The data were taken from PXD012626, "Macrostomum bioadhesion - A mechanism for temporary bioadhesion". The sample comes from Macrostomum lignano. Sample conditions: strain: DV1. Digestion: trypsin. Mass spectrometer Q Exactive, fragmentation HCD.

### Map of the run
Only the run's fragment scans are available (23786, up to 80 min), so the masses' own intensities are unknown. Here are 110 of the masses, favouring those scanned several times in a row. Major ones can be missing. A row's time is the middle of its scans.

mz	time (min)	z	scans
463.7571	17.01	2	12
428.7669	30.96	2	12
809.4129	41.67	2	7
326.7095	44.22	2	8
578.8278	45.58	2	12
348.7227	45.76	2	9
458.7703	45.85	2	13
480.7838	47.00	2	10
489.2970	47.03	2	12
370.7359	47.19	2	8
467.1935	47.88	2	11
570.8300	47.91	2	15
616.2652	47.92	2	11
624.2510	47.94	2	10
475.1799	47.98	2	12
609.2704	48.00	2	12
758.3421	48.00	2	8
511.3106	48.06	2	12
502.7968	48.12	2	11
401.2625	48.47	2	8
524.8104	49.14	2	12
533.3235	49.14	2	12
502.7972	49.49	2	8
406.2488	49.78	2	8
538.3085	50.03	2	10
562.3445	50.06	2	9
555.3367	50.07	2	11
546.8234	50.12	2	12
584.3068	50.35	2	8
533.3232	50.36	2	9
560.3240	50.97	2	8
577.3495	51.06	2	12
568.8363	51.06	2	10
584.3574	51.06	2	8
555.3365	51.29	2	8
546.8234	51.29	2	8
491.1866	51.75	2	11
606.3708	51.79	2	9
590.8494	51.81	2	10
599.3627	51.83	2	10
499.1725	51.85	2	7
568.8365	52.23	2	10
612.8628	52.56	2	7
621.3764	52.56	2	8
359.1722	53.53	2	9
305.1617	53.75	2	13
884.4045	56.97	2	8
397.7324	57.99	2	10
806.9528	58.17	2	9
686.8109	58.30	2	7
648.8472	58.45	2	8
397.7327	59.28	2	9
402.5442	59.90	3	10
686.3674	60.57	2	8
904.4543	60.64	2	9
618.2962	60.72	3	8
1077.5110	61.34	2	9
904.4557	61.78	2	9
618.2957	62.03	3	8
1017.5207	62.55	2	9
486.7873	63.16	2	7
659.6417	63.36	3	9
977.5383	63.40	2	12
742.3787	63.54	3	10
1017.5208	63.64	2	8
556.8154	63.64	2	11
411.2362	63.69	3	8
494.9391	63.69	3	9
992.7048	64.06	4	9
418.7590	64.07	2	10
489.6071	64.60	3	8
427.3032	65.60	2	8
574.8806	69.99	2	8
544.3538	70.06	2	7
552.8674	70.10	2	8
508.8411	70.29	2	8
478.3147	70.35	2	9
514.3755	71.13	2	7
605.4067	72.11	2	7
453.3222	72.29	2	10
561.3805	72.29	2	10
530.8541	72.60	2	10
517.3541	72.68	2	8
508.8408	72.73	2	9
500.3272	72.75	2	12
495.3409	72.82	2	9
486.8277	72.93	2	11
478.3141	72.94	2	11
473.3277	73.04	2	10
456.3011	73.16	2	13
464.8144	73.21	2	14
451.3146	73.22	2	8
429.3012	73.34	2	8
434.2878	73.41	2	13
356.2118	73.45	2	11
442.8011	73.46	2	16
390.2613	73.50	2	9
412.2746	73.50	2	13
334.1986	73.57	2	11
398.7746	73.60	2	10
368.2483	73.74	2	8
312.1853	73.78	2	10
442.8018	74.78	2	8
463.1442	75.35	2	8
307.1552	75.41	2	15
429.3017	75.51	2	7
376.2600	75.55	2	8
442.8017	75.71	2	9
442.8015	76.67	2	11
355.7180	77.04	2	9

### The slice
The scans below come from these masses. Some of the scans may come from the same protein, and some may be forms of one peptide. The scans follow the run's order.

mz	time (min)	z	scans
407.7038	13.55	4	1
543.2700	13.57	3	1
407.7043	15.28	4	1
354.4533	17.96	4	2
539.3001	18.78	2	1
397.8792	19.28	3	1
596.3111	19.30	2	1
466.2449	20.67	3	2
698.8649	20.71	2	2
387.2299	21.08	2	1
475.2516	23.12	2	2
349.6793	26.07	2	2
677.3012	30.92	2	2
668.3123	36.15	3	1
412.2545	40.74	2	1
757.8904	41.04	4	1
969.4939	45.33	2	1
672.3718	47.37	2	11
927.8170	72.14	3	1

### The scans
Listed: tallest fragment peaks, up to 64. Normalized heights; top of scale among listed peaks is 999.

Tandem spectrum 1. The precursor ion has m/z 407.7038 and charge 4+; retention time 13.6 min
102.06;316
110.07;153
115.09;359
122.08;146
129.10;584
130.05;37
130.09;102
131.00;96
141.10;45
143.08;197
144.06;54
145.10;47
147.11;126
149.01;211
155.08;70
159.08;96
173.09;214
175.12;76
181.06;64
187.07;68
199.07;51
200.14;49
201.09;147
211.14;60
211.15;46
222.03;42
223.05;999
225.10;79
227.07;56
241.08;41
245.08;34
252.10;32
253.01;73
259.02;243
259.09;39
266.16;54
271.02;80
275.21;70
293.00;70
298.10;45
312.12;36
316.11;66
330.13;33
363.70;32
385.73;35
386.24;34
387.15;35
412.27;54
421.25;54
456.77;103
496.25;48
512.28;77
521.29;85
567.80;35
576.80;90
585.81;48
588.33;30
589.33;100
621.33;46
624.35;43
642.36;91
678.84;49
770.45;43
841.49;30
Suggested sequence: AAEDAEEAAKTEHKK
Certainty: very high, 99%
Lower-ranked matches: none in contention
From: Glucosidase 2 subunit beta (A0A1I8HTW5)
Peak labels:
147.11: y1
275.21: y2
412.27: y3
642.36: y5
770.45: y6
385.73: y6^2+
841.49: y7
421.25: y7^2+
456.77: y8^2+
521.29: y9^2+
585.81: y10^2+
621.33: y11^2+
678.84: y12^2+
143.08: b2
387.15: b4
129.10: y1-H2O
130.09: y1-NH3
624.35: y5-H2O
512.28: y9-H2O^2+
576.80: y10-H2O^2+
115.09: a2
298.10: internal AED-H2O
312.12: internal AEE-H2O
316.11: internal AED
330.13: internal AEE
496.25: internal KTEH
102.06: imm. E
110.07: imm. H

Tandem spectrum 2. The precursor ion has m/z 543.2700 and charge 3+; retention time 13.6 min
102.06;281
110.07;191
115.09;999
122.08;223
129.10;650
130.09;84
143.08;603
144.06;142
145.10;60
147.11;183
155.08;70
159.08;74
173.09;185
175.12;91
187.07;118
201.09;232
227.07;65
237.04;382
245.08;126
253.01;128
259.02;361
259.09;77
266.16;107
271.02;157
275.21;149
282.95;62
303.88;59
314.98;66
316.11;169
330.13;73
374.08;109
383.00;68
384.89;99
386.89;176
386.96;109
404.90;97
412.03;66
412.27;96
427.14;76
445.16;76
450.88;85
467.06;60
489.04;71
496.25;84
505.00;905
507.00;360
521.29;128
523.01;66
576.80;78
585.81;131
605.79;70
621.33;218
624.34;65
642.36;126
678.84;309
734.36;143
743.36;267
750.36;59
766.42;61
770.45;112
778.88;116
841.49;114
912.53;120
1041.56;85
Same neutral mass as scan 1, in a different charge state and at about the same time. Shared peaks include scan 1's y3, y5, y6, y7, y9^2+, y10^2+, y11^2+ and y12^2+.
Suggested sequence: AAEDAEEAAKTEHKK
Certainty: very high, 99%
Lower-ranked matches: none in contention
From: Glucosidase 2 subunit beta (A0A1I8HTW5)
Peak labels:
147.11: y1
275.21: y2
412.27: y3
642.36: y5
770.45: y6
841.49: y7
912.53: y8
1041.56: y9
521.29: y9^2+
585.81: y10^2+
621.33: y11^2+
678.84: y12^2+
743.36: y13^2+
778.88: y14^2+
143.08: b2
129.10: y1-H2O
130.09: y1-NH3
624.34: y5-H2O
576.80: y10-H2O^2+
734.36: y13-H2O^2+
115.09: a2
316.11: internal AED
330.13: internal AEE
445.16: internal EDAE
496.25: internal KTEH
102.06: imm. E
110.07: imm. H

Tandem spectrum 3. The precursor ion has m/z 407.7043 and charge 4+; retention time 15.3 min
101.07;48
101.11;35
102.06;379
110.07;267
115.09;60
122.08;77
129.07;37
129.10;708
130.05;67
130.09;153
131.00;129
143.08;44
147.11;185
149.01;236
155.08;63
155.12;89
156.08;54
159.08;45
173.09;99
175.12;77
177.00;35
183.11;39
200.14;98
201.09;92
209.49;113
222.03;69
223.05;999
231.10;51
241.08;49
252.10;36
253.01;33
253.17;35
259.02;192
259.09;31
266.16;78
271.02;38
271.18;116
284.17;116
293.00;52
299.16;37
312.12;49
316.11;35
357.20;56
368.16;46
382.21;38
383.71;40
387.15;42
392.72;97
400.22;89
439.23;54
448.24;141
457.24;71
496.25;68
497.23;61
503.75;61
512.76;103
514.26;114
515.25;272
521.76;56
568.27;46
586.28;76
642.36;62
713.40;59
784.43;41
Suggested sequence: KAAEDAEEAAKTEHK
Certainty: very high, 99%
Lower-ranked matches: none in contention
From: Glucosidase 2 subunit beta (A0A1I8HTW5)
Peak labels:
147.11: y1
284.17: y2
514.26: y4
642.36: y5
713.40: y6
357.20: y6^2+
784.43: y7
392.72: y7^2+
457.24: y8^2+
521.76: y9^2+
200.14: b2
271.18: b3
400.22: b4
515.25: b5
586.28: b6
129.10: y1-H2O
130.09: y1-NH3
266.16: y2-H2O
496.25: y4-H2O
383.71: y7-H2O^2+
448.24: y8-H2O^2+
512.76: y9-H2O^2+
183.11: b2-NH3
253.17: b3-H2O
382.21: b4-H2O
497.23: b5-H2O
568.27: b6-H2O
101.11: a1
316.11: internal AED
368.16: internal TEH
387.15: internal AAED
102.06: imm. E
110.07: imm. H

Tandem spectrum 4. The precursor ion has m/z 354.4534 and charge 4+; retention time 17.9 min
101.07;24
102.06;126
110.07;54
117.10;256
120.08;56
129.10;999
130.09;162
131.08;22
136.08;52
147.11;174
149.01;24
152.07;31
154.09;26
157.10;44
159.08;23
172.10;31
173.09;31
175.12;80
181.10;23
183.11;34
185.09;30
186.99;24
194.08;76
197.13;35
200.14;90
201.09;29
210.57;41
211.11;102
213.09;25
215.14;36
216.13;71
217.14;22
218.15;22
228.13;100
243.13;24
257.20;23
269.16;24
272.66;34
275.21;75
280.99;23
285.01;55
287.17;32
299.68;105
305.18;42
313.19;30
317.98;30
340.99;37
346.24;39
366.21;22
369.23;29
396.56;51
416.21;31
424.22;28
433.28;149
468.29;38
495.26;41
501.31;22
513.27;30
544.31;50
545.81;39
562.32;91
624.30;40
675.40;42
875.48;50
Suggested sequence: VQPSKAELESAKK
Certainty: very high, 99%
Lower-ranked matches: none in contention
From: Glucosidase 2 subunit beta (A0A1I8HTW5)
Peak labels:
147.11: y1
275.21: y2
346.24: y3
433.28: y4
217.14: y4^2+
562.32: y5
675.40: y6
875.48: y8
545.81: y10^2+
396.56: y11^3+
228.13: b2
129.10: y1-H2O
130.09: y1-NH3
257.20: y2-H2O
544.31: y5-H2O
272.66: y5-H2O^2+
211.11: b2-NH3
200.14: a2
269.16: internal SKA-H2O
287.17: internal SKA
313.19: internal PSK
416.21: internal SKAE
513.27: internal PSKAE
101.07: imm. Q
102.06: imm. E

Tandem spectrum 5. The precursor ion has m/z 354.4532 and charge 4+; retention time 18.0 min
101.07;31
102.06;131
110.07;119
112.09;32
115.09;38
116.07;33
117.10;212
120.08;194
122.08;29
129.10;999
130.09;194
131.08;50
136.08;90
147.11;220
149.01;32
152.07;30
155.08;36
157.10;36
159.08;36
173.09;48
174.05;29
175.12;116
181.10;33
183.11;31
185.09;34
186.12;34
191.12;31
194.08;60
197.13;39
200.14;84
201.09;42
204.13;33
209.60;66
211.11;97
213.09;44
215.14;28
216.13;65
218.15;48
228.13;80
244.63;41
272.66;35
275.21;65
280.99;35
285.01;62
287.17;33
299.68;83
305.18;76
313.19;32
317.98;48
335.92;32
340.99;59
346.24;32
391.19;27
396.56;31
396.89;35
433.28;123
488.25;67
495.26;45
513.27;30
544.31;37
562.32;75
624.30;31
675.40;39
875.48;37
The same precursor as scan 4 and at about the same time. Recurring here: that scan's y1, y2, y3, y4, y5, y6, y8 and y11^3+.
Suggested sequence: VQPSKAELESAKK
Certainty: very high, 99%
Lower-ranked matches: none in contention
From: Glucosidase 2 subunit beta (A0A1I8HTW5)
Peak labels:
147.11: y1
275.21: y2
346.24: y3
433.28: y4
562.32: y5
675.40: y6
875.48: y8
396.56: y11^3+
228.13: b2
129.10: y1-H2O
130.09: y1-NH3
544.31: y5-H2O
272.66: y5-H2O^2+
211.11: b2-NH3
200.14: a2
287.17: internal SKA
313.19: internal PSK
513.27: internal PSKAE
101.07: imm. Q
102.06: imm. E
396.89: y11^3+ M+1

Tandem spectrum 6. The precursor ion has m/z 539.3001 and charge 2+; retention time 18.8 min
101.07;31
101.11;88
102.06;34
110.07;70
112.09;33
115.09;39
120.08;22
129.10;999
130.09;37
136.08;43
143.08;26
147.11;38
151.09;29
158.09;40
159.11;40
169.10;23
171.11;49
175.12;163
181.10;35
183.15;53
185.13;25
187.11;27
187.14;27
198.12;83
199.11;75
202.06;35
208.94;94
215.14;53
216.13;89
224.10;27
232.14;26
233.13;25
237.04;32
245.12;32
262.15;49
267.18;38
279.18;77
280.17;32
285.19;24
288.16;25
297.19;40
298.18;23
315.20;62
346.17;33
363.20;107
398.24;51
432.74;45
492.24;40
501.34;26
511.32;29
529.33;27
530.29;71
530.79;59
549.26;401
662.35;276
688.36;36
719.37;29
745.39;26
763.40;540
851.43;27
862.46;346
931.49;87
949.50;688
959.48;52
Suggested sequence: KSVTLGETSR
Certainty: very high, 99%
Lower-ranked matches: none in contention
From: UPAR/Ly6 domain-containing protein (BOX15_Mlig026439g1, A0A267DFP4)
Peak labels:
175.12: y1
262.15: y2
363.20: y3
492.24: y4
549.26: y5
662.35: y6
763.40: y7
862.46: y8
949.50: y9
216.13: b2
315.20: b3
529.33: b5
158.09: y1-NH3
245.12: y2-NH3
346.17: y3-NH3
745.39: y7-H2O
931.49: y9-H2O
198.12: b2-H2O
199.11: b2-NH3
297.19: b3-H2O
298.18: b3-NH3
398.24: b4-H2O
511.32: b5-H2O
101.11: a1
501.34: a5
530.29: precursor-H2O^2+
530.79: precursor-NH3^2+
159.11: internal SV-CO
169.10: internal SV-H2O
171.11: internal LG
187.11: internal SV
187.14: internal TL-CO
215.14: internal TL
288.16: internal SVT
102.06: imm. E
112.09: imm. R-NH3

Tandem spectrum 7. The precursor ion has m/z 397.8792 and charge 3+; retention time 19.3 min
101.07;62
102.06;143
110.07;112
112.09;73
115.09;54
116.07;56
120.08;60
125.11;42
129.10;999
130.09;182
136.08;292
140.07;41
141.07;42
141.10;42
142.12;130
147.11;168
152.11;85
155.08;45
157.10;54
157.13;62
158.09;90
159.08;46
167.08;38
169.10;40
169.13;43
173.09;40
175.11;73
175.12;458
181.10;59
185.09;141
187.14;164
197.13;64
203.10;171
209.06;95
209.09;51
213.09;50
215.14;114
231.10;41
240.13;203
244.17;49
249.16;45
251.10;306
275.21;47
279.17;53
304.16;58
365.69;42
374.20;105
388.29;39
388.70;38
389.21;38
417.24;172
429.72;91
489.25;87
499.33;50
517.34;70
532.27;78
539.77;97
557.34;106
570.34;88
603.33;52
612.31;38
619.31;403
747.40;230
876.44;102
Suggested sequence: LTTEKSDLER
Certainty: very high, 99%
Lower-ranked matches: none in contention
From: Glucosidase 2 subunit beta (A0A1I8HTW5)
Peak labels:
175.12: y1
304.16: y2
417.24: y3
532.27: y4
619.31: y5
747.40: y6
374.20: y6^2+
876.44: y7
489.25: y8^2+
539.77: y9^2+
215.14: b2
158.09: y1-NH3
365.69: y6-NH3^2+
429.72: y7-H2O^2+
197.13: b2-H2O
187.14: a2
102.06: imm. E
112.09: imm. R-NH3

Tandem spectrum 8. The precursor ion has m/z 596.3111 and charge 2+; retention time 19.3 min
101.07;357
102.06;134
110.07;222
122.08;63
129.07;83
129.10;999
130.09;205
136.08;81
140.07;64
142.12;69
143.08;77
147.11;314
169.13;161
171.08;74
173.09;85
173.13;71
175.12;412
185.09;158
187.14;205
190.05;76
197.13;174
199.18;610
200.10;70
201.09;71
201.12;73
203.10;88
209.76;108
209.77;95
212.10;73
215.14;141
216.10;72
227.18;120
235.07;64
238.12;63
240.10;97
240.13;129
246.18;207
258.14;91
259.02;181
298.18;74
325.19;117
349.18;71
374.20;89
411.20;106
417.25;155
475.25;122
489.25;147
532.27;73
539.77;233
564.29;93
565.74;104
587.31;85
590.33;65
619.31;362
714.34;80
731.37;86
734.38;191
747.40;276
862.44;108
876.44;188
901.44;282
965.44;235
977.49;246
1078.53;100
Same neutral mass as scan 7, at another charge and at about the same time. The peaks in common include scan 7's y3, y4, y5, y6, y6^2+, y7, y8^2+ and y9^2+.
Suggested sequence: LTTEKSDLER
Certainty: high, 90%
Lower-ranked matches: none in contention
From: Glucosidase 2 subunit beta (A0A1I8HTW5)
Peak labels:
175.12: y1
417.25: y3
532.27: y4
619.31: y5
747.40: y6
374.20: y6^2+
876.44: y7
977.49: y8
489.25: y8^2+
1078.53: y9
539.77: y9^2+
215.14: b2
197.13: b2-H2O
298.18: b3-H2O
187.14: a2
587.31: precursor-H2O^2+
102.06: imm. E

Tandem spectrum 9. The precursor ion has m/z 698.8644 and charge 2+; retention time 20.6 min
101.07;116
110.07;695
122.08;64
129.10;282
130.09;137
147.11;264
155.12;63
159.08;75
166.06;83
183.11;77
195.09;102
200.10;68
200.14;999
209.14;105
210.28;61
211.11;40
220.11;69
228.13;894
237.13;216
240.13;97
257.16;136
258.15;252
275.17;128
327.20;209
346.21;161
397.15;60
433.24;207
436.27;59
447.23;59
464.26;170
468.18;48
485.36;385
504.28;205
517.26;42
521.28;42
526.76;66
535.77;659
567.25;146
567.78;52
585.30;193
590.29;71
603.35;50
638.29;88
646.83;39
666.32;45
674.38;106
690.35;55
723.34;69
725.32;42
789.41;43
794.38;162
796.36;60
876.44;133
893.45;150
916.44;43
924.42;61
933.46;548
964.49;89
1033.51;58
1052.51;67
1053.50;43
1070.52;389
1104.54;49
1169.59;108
Suggested sequence: NIVHGSDAVASAQK
Certainty: very high, 99%
Lower-ranked matches: none in contention
From: Nucleoside diphosphate kinase (BOX15_Mlig008873g3, A0A267FLE0)
Peak labels:
147.11: y1
275.17: y2
346.21: y3
433.24: y4
504.28: y5
603.35: y6
674.38: y7
789.41: y8
876.44: y9
933.46: y10
1070.52: y11
535.77: y11^2+
1169.59: y12
585.30: y12^2+
228.13: b2
327.20: b3
464.26: b4
521.28: b5
723.34: b7
794.38: b8
893.45: b9
447.23: b9^2+
964.49: b10
129.10: y1-H2O
130.09: y1-NH3
257.16: y2-H2O
258.15: y2-NH3
916.44: y10-NH3
1052.51: y11-H2O
1053.50: y11-NH3
526.76: y11-H2O^2+
211.11: b2-NH3
1033.51: b11-H2O
517.26: b11-H2O^2+
1104.54: b12-H2O
200.14: a2
436.27: a4
690.35: precursor-NH3^2+
159.08: internal AS
195.09: internal HG
200.10: internal AQ
209.14: internal VH-CO
237.13: internal VH
397.15: internal HGSD
101.07: imm. Q
110.07: imm. H

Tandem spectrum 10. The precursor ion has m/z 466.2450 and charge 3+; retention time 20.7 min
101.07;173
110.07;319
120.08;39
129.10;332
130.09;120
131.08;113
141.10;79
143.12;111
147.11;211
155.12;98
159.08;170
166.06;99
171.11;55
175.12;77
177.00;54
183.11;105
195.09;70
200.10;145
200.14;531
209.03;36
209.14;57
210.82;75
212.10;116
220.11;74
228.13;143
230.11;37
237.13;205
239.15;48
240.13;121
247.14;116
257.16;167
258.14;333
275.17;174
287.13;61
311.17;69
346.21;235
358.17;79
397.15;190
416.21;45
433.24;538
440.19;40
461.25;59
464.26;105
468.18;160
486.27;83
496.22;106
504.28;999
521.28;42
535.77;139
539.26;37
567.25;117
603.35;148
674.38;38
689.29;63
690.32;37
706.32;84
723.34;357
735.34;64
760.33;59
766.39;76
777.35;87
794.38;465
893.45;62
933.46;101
The same neutral mass as scan 9, at another charge and at about the same time. The peaks in common include that scan's y2, y3, y4, y5, y6, y7, y10 and y11^2+.
Suggested sequence: NIVHGSDAVASAQK
Certainty: very high, 99%
Lower-ranked matches: none in contention
From: Nucleoside diphosphate kinase (BOX15_Mlig008873g3, A0A267FLE0)
Peak labels:
147.11: y1
275.17: y2
346.21: y3
433.24: y4
504.28: y5
603.35: y6
674.38: y7
933.46: y10
535.77: y11^2+
228.13: b2
464.26: b4
521.28: b5
723.34: b7
794.38: b8
893.45: b9
129.10: y1-H2O
130.09: y1-NH3
257.16: y2-H2O
258.14: y2-NH3
416.21: y4-NH3
486.27: y5-H2O
706.32: b7-NH3
777.35: b8-NH3
200.14: a2
766.39: a8
131.08: internal AS-CO
143.12: internal AV-CO
159.08: internal AS
171.11: internal AV
195.09: internal HG
200.10: internal AQ
209.14: internal VH-CO
212.10: internal ASA-H2O
230.11: internal ASA
237.13: internal VH
287.13: internal SAQ
358.17: internal ASAQ
397.15: internal HGSD
101.07: imm. Q
110.07: imm. H

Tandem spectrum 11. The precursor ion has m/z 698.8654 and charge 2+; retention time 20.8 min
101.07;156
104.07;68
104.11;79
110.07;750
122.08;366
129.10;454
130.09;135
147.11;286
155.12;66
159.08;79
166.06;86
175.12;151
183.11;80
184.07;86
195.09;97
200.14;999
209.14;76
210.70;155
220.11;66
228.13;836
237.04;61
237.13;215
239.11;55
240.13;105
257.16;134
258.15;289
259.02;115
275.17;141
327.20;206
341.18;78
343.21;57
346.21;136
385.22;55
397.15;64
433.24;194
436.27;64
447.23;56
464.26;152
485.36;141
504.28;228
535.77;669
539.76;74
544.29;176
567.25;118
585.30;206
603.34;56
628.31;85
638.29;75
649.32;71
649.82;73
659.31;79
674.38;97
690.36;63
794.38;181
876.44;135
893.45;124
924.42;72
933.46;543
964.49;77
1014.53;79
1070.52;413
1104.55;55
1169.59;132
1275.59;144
The same precursor as scan 9 and at about the same time. Shared peaks include that scan's y6, y7, y9, y10, y11, y11^2+, y12 and y12^2+.
Suggested sequence: NIVHGSDAVASAQK
Certainty: very high, 99%
Lower-ranked matches: none in contention
From: Nucleoside diphosphate kinase (BOX15_Mlig008873g3, A0A267FLE0)
Peak labels:
147.11: y1
275.17: y2
346.21: y3
433.24: y4
504.28: y5
603.34: y6
674.38: y7
876.44: y9
933.46: y10
1070.52: y11
535.77: y11^2+
1169.59: y12
585.30: y12^2+
228.13: b2
327.20: b3
464.26: b4
794.38: b8
893.45: b9
447.23: b9^2+
964.49: b10
129.10: y1-H2O
130.09: y1-NH3
257.16: y2-H2O
258.15: y2-NH3
1104.55: b12-H2O
200.14: a2
436.27: a4
690.36: precursor-NH3^2+
159.08: internal AS
195.09: internal HG
209.14: internal VH-CO
237.13: internal VH
397.15: internal HGSD
101.07: imm. Q
110.07: imm. H

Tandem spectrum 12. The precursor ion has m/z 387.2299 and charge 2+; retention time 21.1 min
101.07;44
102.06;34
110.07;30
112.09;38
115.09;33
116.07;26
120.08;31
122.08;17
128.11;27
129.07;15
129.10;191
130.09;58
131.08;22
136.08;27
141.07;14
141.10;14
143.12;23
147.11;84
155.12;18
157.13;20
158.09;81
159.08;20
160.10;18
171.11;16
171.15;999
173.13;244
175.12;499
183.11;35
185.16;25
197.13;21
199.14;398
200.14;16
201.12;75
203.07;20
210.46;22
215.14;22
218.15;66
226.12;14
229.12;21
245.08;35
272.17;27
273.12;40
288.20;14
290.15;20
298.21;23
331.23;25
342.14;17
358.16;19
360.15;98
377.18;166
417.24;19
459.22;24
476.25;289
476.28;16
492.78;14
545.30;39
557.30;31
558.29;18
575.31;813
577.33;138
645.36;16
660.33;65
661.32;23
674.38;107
Suggested sequence: VVVVSDR
Certainty: very high, 99%
Lower-ranked matches: none in contention
From: BolA family transcriptional regulator (A0A1I8H8C6)
Peak labels:
175.12: y1
290.15: y2
377.18: y3
476.25: y4
575.31: y5
674.38: y6
199.14: b2
298.21: b3
158.09: y1-NH3
273.12: y2-NH3
360.15: y3-NH3
459.22: y4-NH3
557.30: y5-H2O
558.29: y5-NH3
171.15: a2
203.07: internal SD
112.09: imm. R-NH3

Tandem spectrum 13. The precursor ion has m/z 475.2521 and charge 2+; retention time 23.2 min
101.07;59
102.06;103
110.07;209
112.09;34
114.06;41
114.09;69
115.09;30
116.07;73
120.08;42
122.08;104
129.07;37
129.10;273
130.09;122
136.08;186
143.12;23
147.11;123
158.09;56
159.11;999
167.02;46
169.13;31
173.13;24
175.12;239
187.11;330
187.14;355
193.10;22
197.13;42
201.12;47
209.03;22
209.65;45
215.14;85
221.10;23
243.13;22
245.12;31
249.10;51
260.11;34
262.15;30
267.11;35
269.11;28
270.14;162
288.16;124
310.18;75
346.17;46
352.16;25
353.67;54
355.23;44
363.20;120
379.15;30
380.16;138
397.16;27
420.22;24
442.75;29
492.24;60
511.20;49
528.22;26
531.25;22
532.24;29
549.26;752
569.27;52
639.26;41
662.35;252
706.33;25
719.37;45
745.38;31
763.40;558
Compared with scan 6, the neutral mass is about 128.10 Da lighter. Recurring here: scan 6's y1, y2, y3, y4, y5, y6 and y7. Shifted by that mass: that scan's b3 to 187.11 (b2 here).
Suggested sequence: SVTLGETSR
Certainty: very high, 99%
Lower-ranked matches: none in contention
From: UPAR/Ly6 domain-containing protein (BOX15_Mlig026439g1, A0A267DFP4)
Peak labels:
175.12: y1
262.15: y2
363.20: y3
492.24: y4
549.26: y5
662.35: y6
763.40: y7
187.11: b2
288.16: b3
158.09: y1-NH3
245.12: y2-NH3
346.17: y3-NH3
531.25: y5-H2O
532.24: y5-NH3
745.38: y7-H2O
270.14: b3-H2O
159.11: a2
173.13: internal VT-CO
187.14: internal TL-CO
197.13: internal TL-H2O
201.12: internal VT
215.14: internal TL
102.06: imm. E
112.09: imm. R-NH3

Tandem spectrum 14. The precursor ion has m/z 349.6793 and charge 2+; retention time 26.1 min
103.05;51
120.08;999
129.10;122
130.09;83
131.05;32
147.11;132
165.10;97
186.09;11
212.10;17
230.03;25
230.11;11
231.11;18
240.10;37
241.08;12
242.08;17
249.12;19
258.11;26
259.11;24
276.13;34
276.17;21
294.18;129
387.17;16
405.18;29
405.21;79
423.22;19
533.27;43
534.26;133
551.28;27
Suggested sequence: none found

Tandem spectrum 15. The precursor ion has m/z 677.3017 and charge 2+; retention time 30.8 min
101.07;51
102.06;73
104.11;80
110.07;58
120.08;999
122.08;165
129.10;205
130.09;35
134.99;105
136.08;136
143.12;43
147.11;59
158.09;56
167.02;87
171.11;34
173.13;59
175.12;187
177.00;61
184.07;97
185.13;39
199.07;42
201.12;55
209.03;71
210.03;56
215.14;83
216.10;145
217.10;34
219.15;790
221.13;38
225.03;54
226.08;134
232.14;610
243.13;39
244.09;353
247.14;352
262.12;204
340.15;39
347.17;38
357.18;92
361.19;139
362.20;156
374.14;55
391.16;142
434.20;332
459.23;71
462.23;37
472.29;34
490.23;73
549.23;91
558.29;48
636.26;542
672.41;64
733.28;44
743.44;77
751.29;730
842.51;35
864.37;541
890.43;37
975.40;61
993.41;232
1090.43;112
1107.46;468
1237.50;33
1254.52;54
Suggested sequence: VFNELDSDSDGR
Certainty: very high, 99%
Lower-ranked matches: none in contention
From: Glucosidase 2 subunit beta (A0A1I8HTW5)
Peak labels:
175.12: y1
232.14: y2
347.17: y3
434.20: y4
549.23: y5
636.26: y6
751.29: y7
864.37: y8
993.41: y9
1107.46: y10
1254.52: y11
247.14: b2
361.19: b3
490.23: b4
158.09: y1-NH3
733.28: y7-H2O
975.40: y9-H2O
1090.43: y10-NH3
1237.50: y11-NH3
219.15: a2
462.23: a4
215.14: internal EL-CO
216.10: internal NE-CO
226.08: internal NE-H2O
243.13: internal EL
244.09: internal NE
262.12: internal FN
357.18: internal NEL
391.16: internal FNE
102.06: imm. E
120.08: imm. F

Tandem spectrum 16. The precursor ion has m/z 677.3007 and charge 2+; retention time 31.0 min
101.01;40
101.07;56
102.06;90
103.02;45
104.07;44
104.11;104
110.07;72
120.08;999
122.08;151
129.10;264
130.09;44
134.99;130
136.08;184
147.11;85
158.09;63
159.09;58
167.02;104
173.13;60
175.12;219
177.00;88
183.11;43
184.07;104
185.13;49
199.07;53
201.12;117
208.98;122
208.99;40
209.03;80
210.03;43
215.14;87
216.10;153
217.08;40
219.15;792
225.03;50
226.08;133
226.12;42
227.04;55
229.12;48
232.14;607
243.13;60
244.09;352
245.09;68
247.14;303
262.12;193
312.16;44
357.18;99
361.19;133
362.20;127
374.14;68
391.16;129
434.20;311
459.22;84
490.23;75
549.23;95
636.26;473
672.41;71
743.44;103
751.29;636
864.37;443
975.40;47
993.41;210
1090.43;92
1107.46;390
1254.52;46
Same precursor as scan 15 and at about the same time. Recurring here: scan 15's y4, y5, y6, y7, y8, y9, y10 and y11.
Suggested sequence: VFNELDSDSDGR
Certainty: very high, 99%
Lower-ranked matches: none in contention
From: Glucosidase 2 subunit beta (A0A1I8HTW5)
Peak labels:
175.12: y1
232.14: y2
434.20: y4
549.23: y5
636.26: y6
751.29: y7
864.37: y8
993.41: y9
1107.46: y10
1254.52: y11
247.14: b2
361.19: b3
490.23: b4
158.09: y1-NH3
975.40: y9-H2O
1090.43: y10-NH3
219.15: a2
201.12: internal LD-CO
215.14: internal EL-CO
216.10: internal NE-CO
226.08: internal NE-H2O
229.12: internal LD
243.13: internal EL
244.09: internal NE
262.12: internal FN
357.18: internal NEL
391.16: internal FNE
102.06: imm. E
120.08: imm. F

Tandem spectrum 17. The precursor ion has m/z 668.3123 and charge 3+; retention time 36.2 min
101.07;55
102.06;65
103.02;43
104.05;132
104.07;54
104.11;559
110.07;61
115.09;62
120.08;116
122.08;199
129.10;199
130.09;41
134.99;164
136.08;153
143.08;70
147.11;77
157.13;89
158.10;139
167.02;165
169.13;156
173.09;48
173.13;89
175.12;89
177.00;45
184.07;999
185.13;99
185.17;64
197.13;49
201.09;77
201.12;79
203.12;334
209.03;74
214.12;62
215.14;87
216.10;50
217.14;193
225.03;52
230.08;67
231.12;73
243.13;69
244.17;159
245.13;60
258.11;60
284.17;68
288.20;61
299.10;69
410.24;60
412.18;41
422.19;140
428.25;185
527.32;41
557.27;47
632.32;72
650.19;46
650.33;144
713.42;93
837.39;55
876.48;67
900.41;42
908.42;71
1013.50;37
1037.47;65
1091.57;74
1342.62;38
Suggested sequence: MVNDSLAEELNTQSADHK via the M+1 peak
Certainty: high, 90%
Lower-ranked matches: none in contention
From: BolA family transcriptional regulator (A0A1I8H8C6)
Peak labels:
147.11: y1
284.17: y2
557.27: y5
900.41: y8
1013.50: y9
1342.62: y12
231.12: b2
129.10: y1-H2O
130.09: y1-NH3
203.12: a2
101.07: imm. Q
102.06: imm. E
104.05: imm. M
110.07: imm. H

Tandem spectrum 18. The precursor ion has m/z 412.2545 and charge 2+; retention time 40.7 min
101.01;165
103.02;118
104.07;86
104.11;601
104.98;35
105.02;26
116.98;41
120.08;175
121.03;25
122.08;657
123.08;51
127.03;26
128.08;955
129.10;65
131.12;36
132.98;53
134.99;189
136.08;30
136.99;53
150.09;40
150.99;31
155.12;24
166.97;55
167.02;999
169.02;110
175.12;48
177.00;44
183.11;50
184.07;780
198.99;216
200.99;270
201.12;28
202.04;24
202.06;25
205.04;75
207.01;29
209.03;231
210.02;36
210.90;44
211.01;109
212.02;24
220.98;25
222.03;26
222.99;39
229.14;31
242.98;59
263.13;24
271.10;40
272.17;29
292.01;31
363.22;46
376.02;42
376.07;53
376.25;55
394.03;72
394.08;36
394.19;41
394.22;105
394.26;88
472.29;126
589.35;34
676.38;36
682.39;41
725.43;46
Suggested sequence: none found

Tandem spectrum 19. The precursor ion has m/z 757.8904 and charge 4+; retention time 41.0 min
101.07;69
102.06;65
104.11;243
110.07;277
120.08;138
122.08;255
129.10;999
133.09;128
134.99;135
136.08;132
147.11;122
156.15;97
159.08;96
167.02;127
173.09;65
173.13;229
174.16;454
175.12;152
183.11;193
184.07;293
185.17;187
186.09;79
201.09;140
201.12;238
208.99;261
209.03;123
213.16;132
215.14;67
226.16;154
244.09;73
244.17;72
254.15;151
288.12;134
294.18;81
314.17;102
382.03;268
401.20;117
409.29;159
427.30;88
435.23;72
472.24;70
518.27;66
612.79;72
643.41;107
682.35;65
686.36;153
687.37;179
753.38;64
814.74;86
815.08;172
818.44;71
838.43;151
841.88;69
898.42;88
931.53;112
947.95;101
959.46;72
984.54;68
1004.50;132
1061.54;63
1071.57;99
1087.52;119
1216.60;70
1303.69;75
Suggested sequence: LSAELAPSHLLVINESAGHGAGPTGESHFK via the M+2 peak
Certainty: very high, 99%
Lower-ranked matches: none in contention
From: BolA family transcriptional regulator (A0A1I8H8C6)
Peak labels:
147.11: y1
294.18: y2
518.27: y4
959.46: y9
1087.52: y11
612.79: y12^2+
841.88: y17^2+
898.42: y18^2+
947.95: y19^2+
1004.50: y20^2+
753.38: y22^3+
814.74: y24^3+
838.43: y25^3+
201.12: b2
401.20: b4
129.10: y1-H2O
183.11: b2-H2O
254.15: b3-H2O
173.13: a2
244.17: a3
186.09: internal GAG
288.12: internal SAE
314.17: internal AEL
435.23: internal PSHL
102.06: imm. E
110.07: imm. H
120.08: imm. F
815.08: y24^3+ M+1

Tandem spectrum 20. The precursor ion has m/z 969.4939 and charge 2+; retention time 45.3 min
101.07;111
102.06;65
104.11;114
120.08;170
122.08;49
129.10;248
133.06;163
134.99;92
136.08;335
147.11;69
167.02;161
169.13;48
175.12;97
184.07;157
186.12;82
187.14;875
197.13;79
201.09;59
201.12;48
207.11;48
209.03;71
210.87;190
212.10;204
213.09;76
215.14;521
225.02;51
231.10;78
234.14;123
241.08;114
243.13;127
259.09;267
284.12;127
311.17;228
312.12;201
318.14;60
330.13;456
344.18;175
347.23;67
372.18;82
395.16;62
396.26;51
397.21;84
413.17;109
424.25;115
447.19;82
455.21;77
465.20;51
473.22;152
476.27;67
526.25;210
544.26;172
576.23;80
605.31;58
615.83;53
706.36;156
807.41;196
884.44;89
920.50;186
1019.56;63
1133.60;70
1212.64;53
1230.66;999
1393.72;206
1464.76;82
Suggested sequence: no confident match
Seems to contain ions of: TIEEAYPNVLTTEELSK, charge 2, m/z 968.99; its peaks: y1 147.11, b2 215.14, y2 234.14, b3 344.18, y3 347.23, b4 473.22, y4 476.27, b5 544.26, y5 605.31, y6 706.36, y7 807.41, y8 920.50, y9 1019.56, y11 1230.66, y12 1393.72, y13 1464.76

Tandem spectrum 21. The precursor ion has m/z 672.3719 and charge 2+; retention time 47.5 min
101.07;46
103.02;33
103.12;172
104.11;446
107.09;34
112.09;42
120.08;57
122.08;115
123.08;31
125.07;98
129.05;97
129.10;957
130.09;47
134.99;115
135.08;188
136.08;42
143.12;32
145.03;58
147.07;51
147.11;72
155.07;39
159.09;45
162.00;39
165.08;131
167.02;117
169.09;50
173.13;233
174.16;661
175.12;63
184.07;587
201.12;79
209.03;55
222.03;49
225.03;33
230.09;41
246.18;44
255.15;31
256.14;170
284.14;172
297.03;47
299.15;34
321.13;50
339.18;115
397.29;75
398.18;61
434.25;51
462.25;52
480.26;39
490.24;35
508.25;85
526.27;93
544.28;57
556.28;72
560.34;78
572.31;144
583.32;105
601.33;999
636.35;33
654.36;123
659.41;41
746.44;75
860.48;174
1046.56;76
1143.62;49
Suggested sequence: not identified

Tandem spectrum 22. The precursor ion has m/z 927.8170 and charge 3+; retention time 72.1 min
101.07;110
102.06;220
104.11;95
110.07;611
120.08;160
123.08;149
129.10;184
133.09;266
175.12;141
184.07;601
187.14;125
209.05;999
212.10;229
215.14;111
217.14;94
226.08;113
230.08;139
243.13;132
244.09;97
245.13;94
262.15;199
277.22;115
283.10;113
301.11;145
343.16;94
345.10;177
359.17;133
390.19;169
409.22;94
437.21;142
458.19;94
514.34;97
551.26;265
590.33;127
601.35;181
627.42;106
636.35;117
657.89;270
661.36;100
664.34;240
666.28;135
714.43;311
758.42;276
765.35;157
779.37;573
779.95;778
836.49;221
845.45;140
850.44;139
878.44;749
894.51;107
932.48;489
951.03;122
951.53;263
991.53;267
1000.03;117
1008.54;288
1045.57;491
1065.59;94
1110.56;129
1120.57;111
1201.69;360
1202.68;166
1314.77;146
Suggested sequence: unknown

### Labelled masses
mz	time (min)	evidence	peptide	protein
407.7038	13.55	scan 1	AAEDAEEAAKTEHKK	Glucosidase 2 subunit beta (A0A1I8HTW5)
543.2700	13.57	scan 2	AAEDAEEAAKTEHKK	Glucosidase 2 subunit beta (A0A1I8HTW5)
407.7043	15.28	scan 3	KAAEDAEEAAKTEHK	Glucosidase 2 subunit beta (A0A1I8HTW5)
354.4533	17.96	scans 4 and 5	VQPSKAELESAKK	Glucosidase 2 subunit beta (A0A1I8HTW5)
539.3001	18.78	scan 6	KSVTLGETSR	UPAR/Ly6 domain-containing protein (A0A267DFP4)
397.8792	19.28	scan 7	LTTEKSDLER	Glucosidase 2 subunit beta (A0A1I8HTW5)
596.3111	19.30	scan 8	LTTEKSDLER	Glucosidase 2 subunit beta (A0A1I8HTW5)
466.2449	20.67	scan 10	NIVHGSDAVASAQK	Nucleoside diphosphate kinase (A0A267FLE0)
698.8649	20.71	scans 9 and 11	NIVHGSDAVASAQK	Nucleoside diphosphate kinase (A0A267FLE0)
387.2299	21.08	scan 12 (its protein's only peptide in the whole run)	VVVVSDR	BolA family transcriptional regulator (A0A1I8H8C6) (rests on one peptide)
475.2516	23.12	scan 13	SVTLGETSR	UPAR/Ly6 domain-containing protein (A0A267DFP4)
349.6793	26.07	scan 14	unassigned	-
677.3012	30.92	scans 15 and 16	VFNELDSDSDGR	Glucosidase 2 subunit beta (A0A1I8HTW5)
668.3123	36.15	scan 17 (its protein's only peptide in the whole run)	MVNDSLAEELNTQSADHK via the M+1 peak	BolA family transcriptional regulator (A0A1I8H8C6) (rests on one peptide)
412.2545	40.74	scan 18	unassigned	-
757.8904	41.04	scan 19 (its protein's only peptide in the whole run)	LSAELAPSHLLVINESAGHGAGPTGESHFK via the M+2 peak	BolA family transcriptional regulator (A0A1I8H8C6) (rests on one peptide)
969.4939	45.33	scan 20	unassigned	-
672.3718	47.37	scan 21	unassigned	-
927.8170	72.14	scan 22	unassigned	-

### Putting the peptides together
- Scans 1, 2, 3, 4, 5, 7, 8, 15 and 16: 5 peptides of Glucosidase 2 subunit beta (A0A1I8HTW5). These scans cover residues 183-210, 224-235 and 372-381 of its 516 residues.
- Scans 6 and 13: 2 peptides of UPAR/Ly6 domain-containing protein (BOX15_Mlig026439g1, A0A267DFP4). These scans cover residues 57-66 of its 115 residues.
- Scans 12, 17 and 19: 3 peptides of BolA family transcriptional regulator (A0A1I8H8C6). These scans cover residues 23-59 and 71-88 of its 122 residues.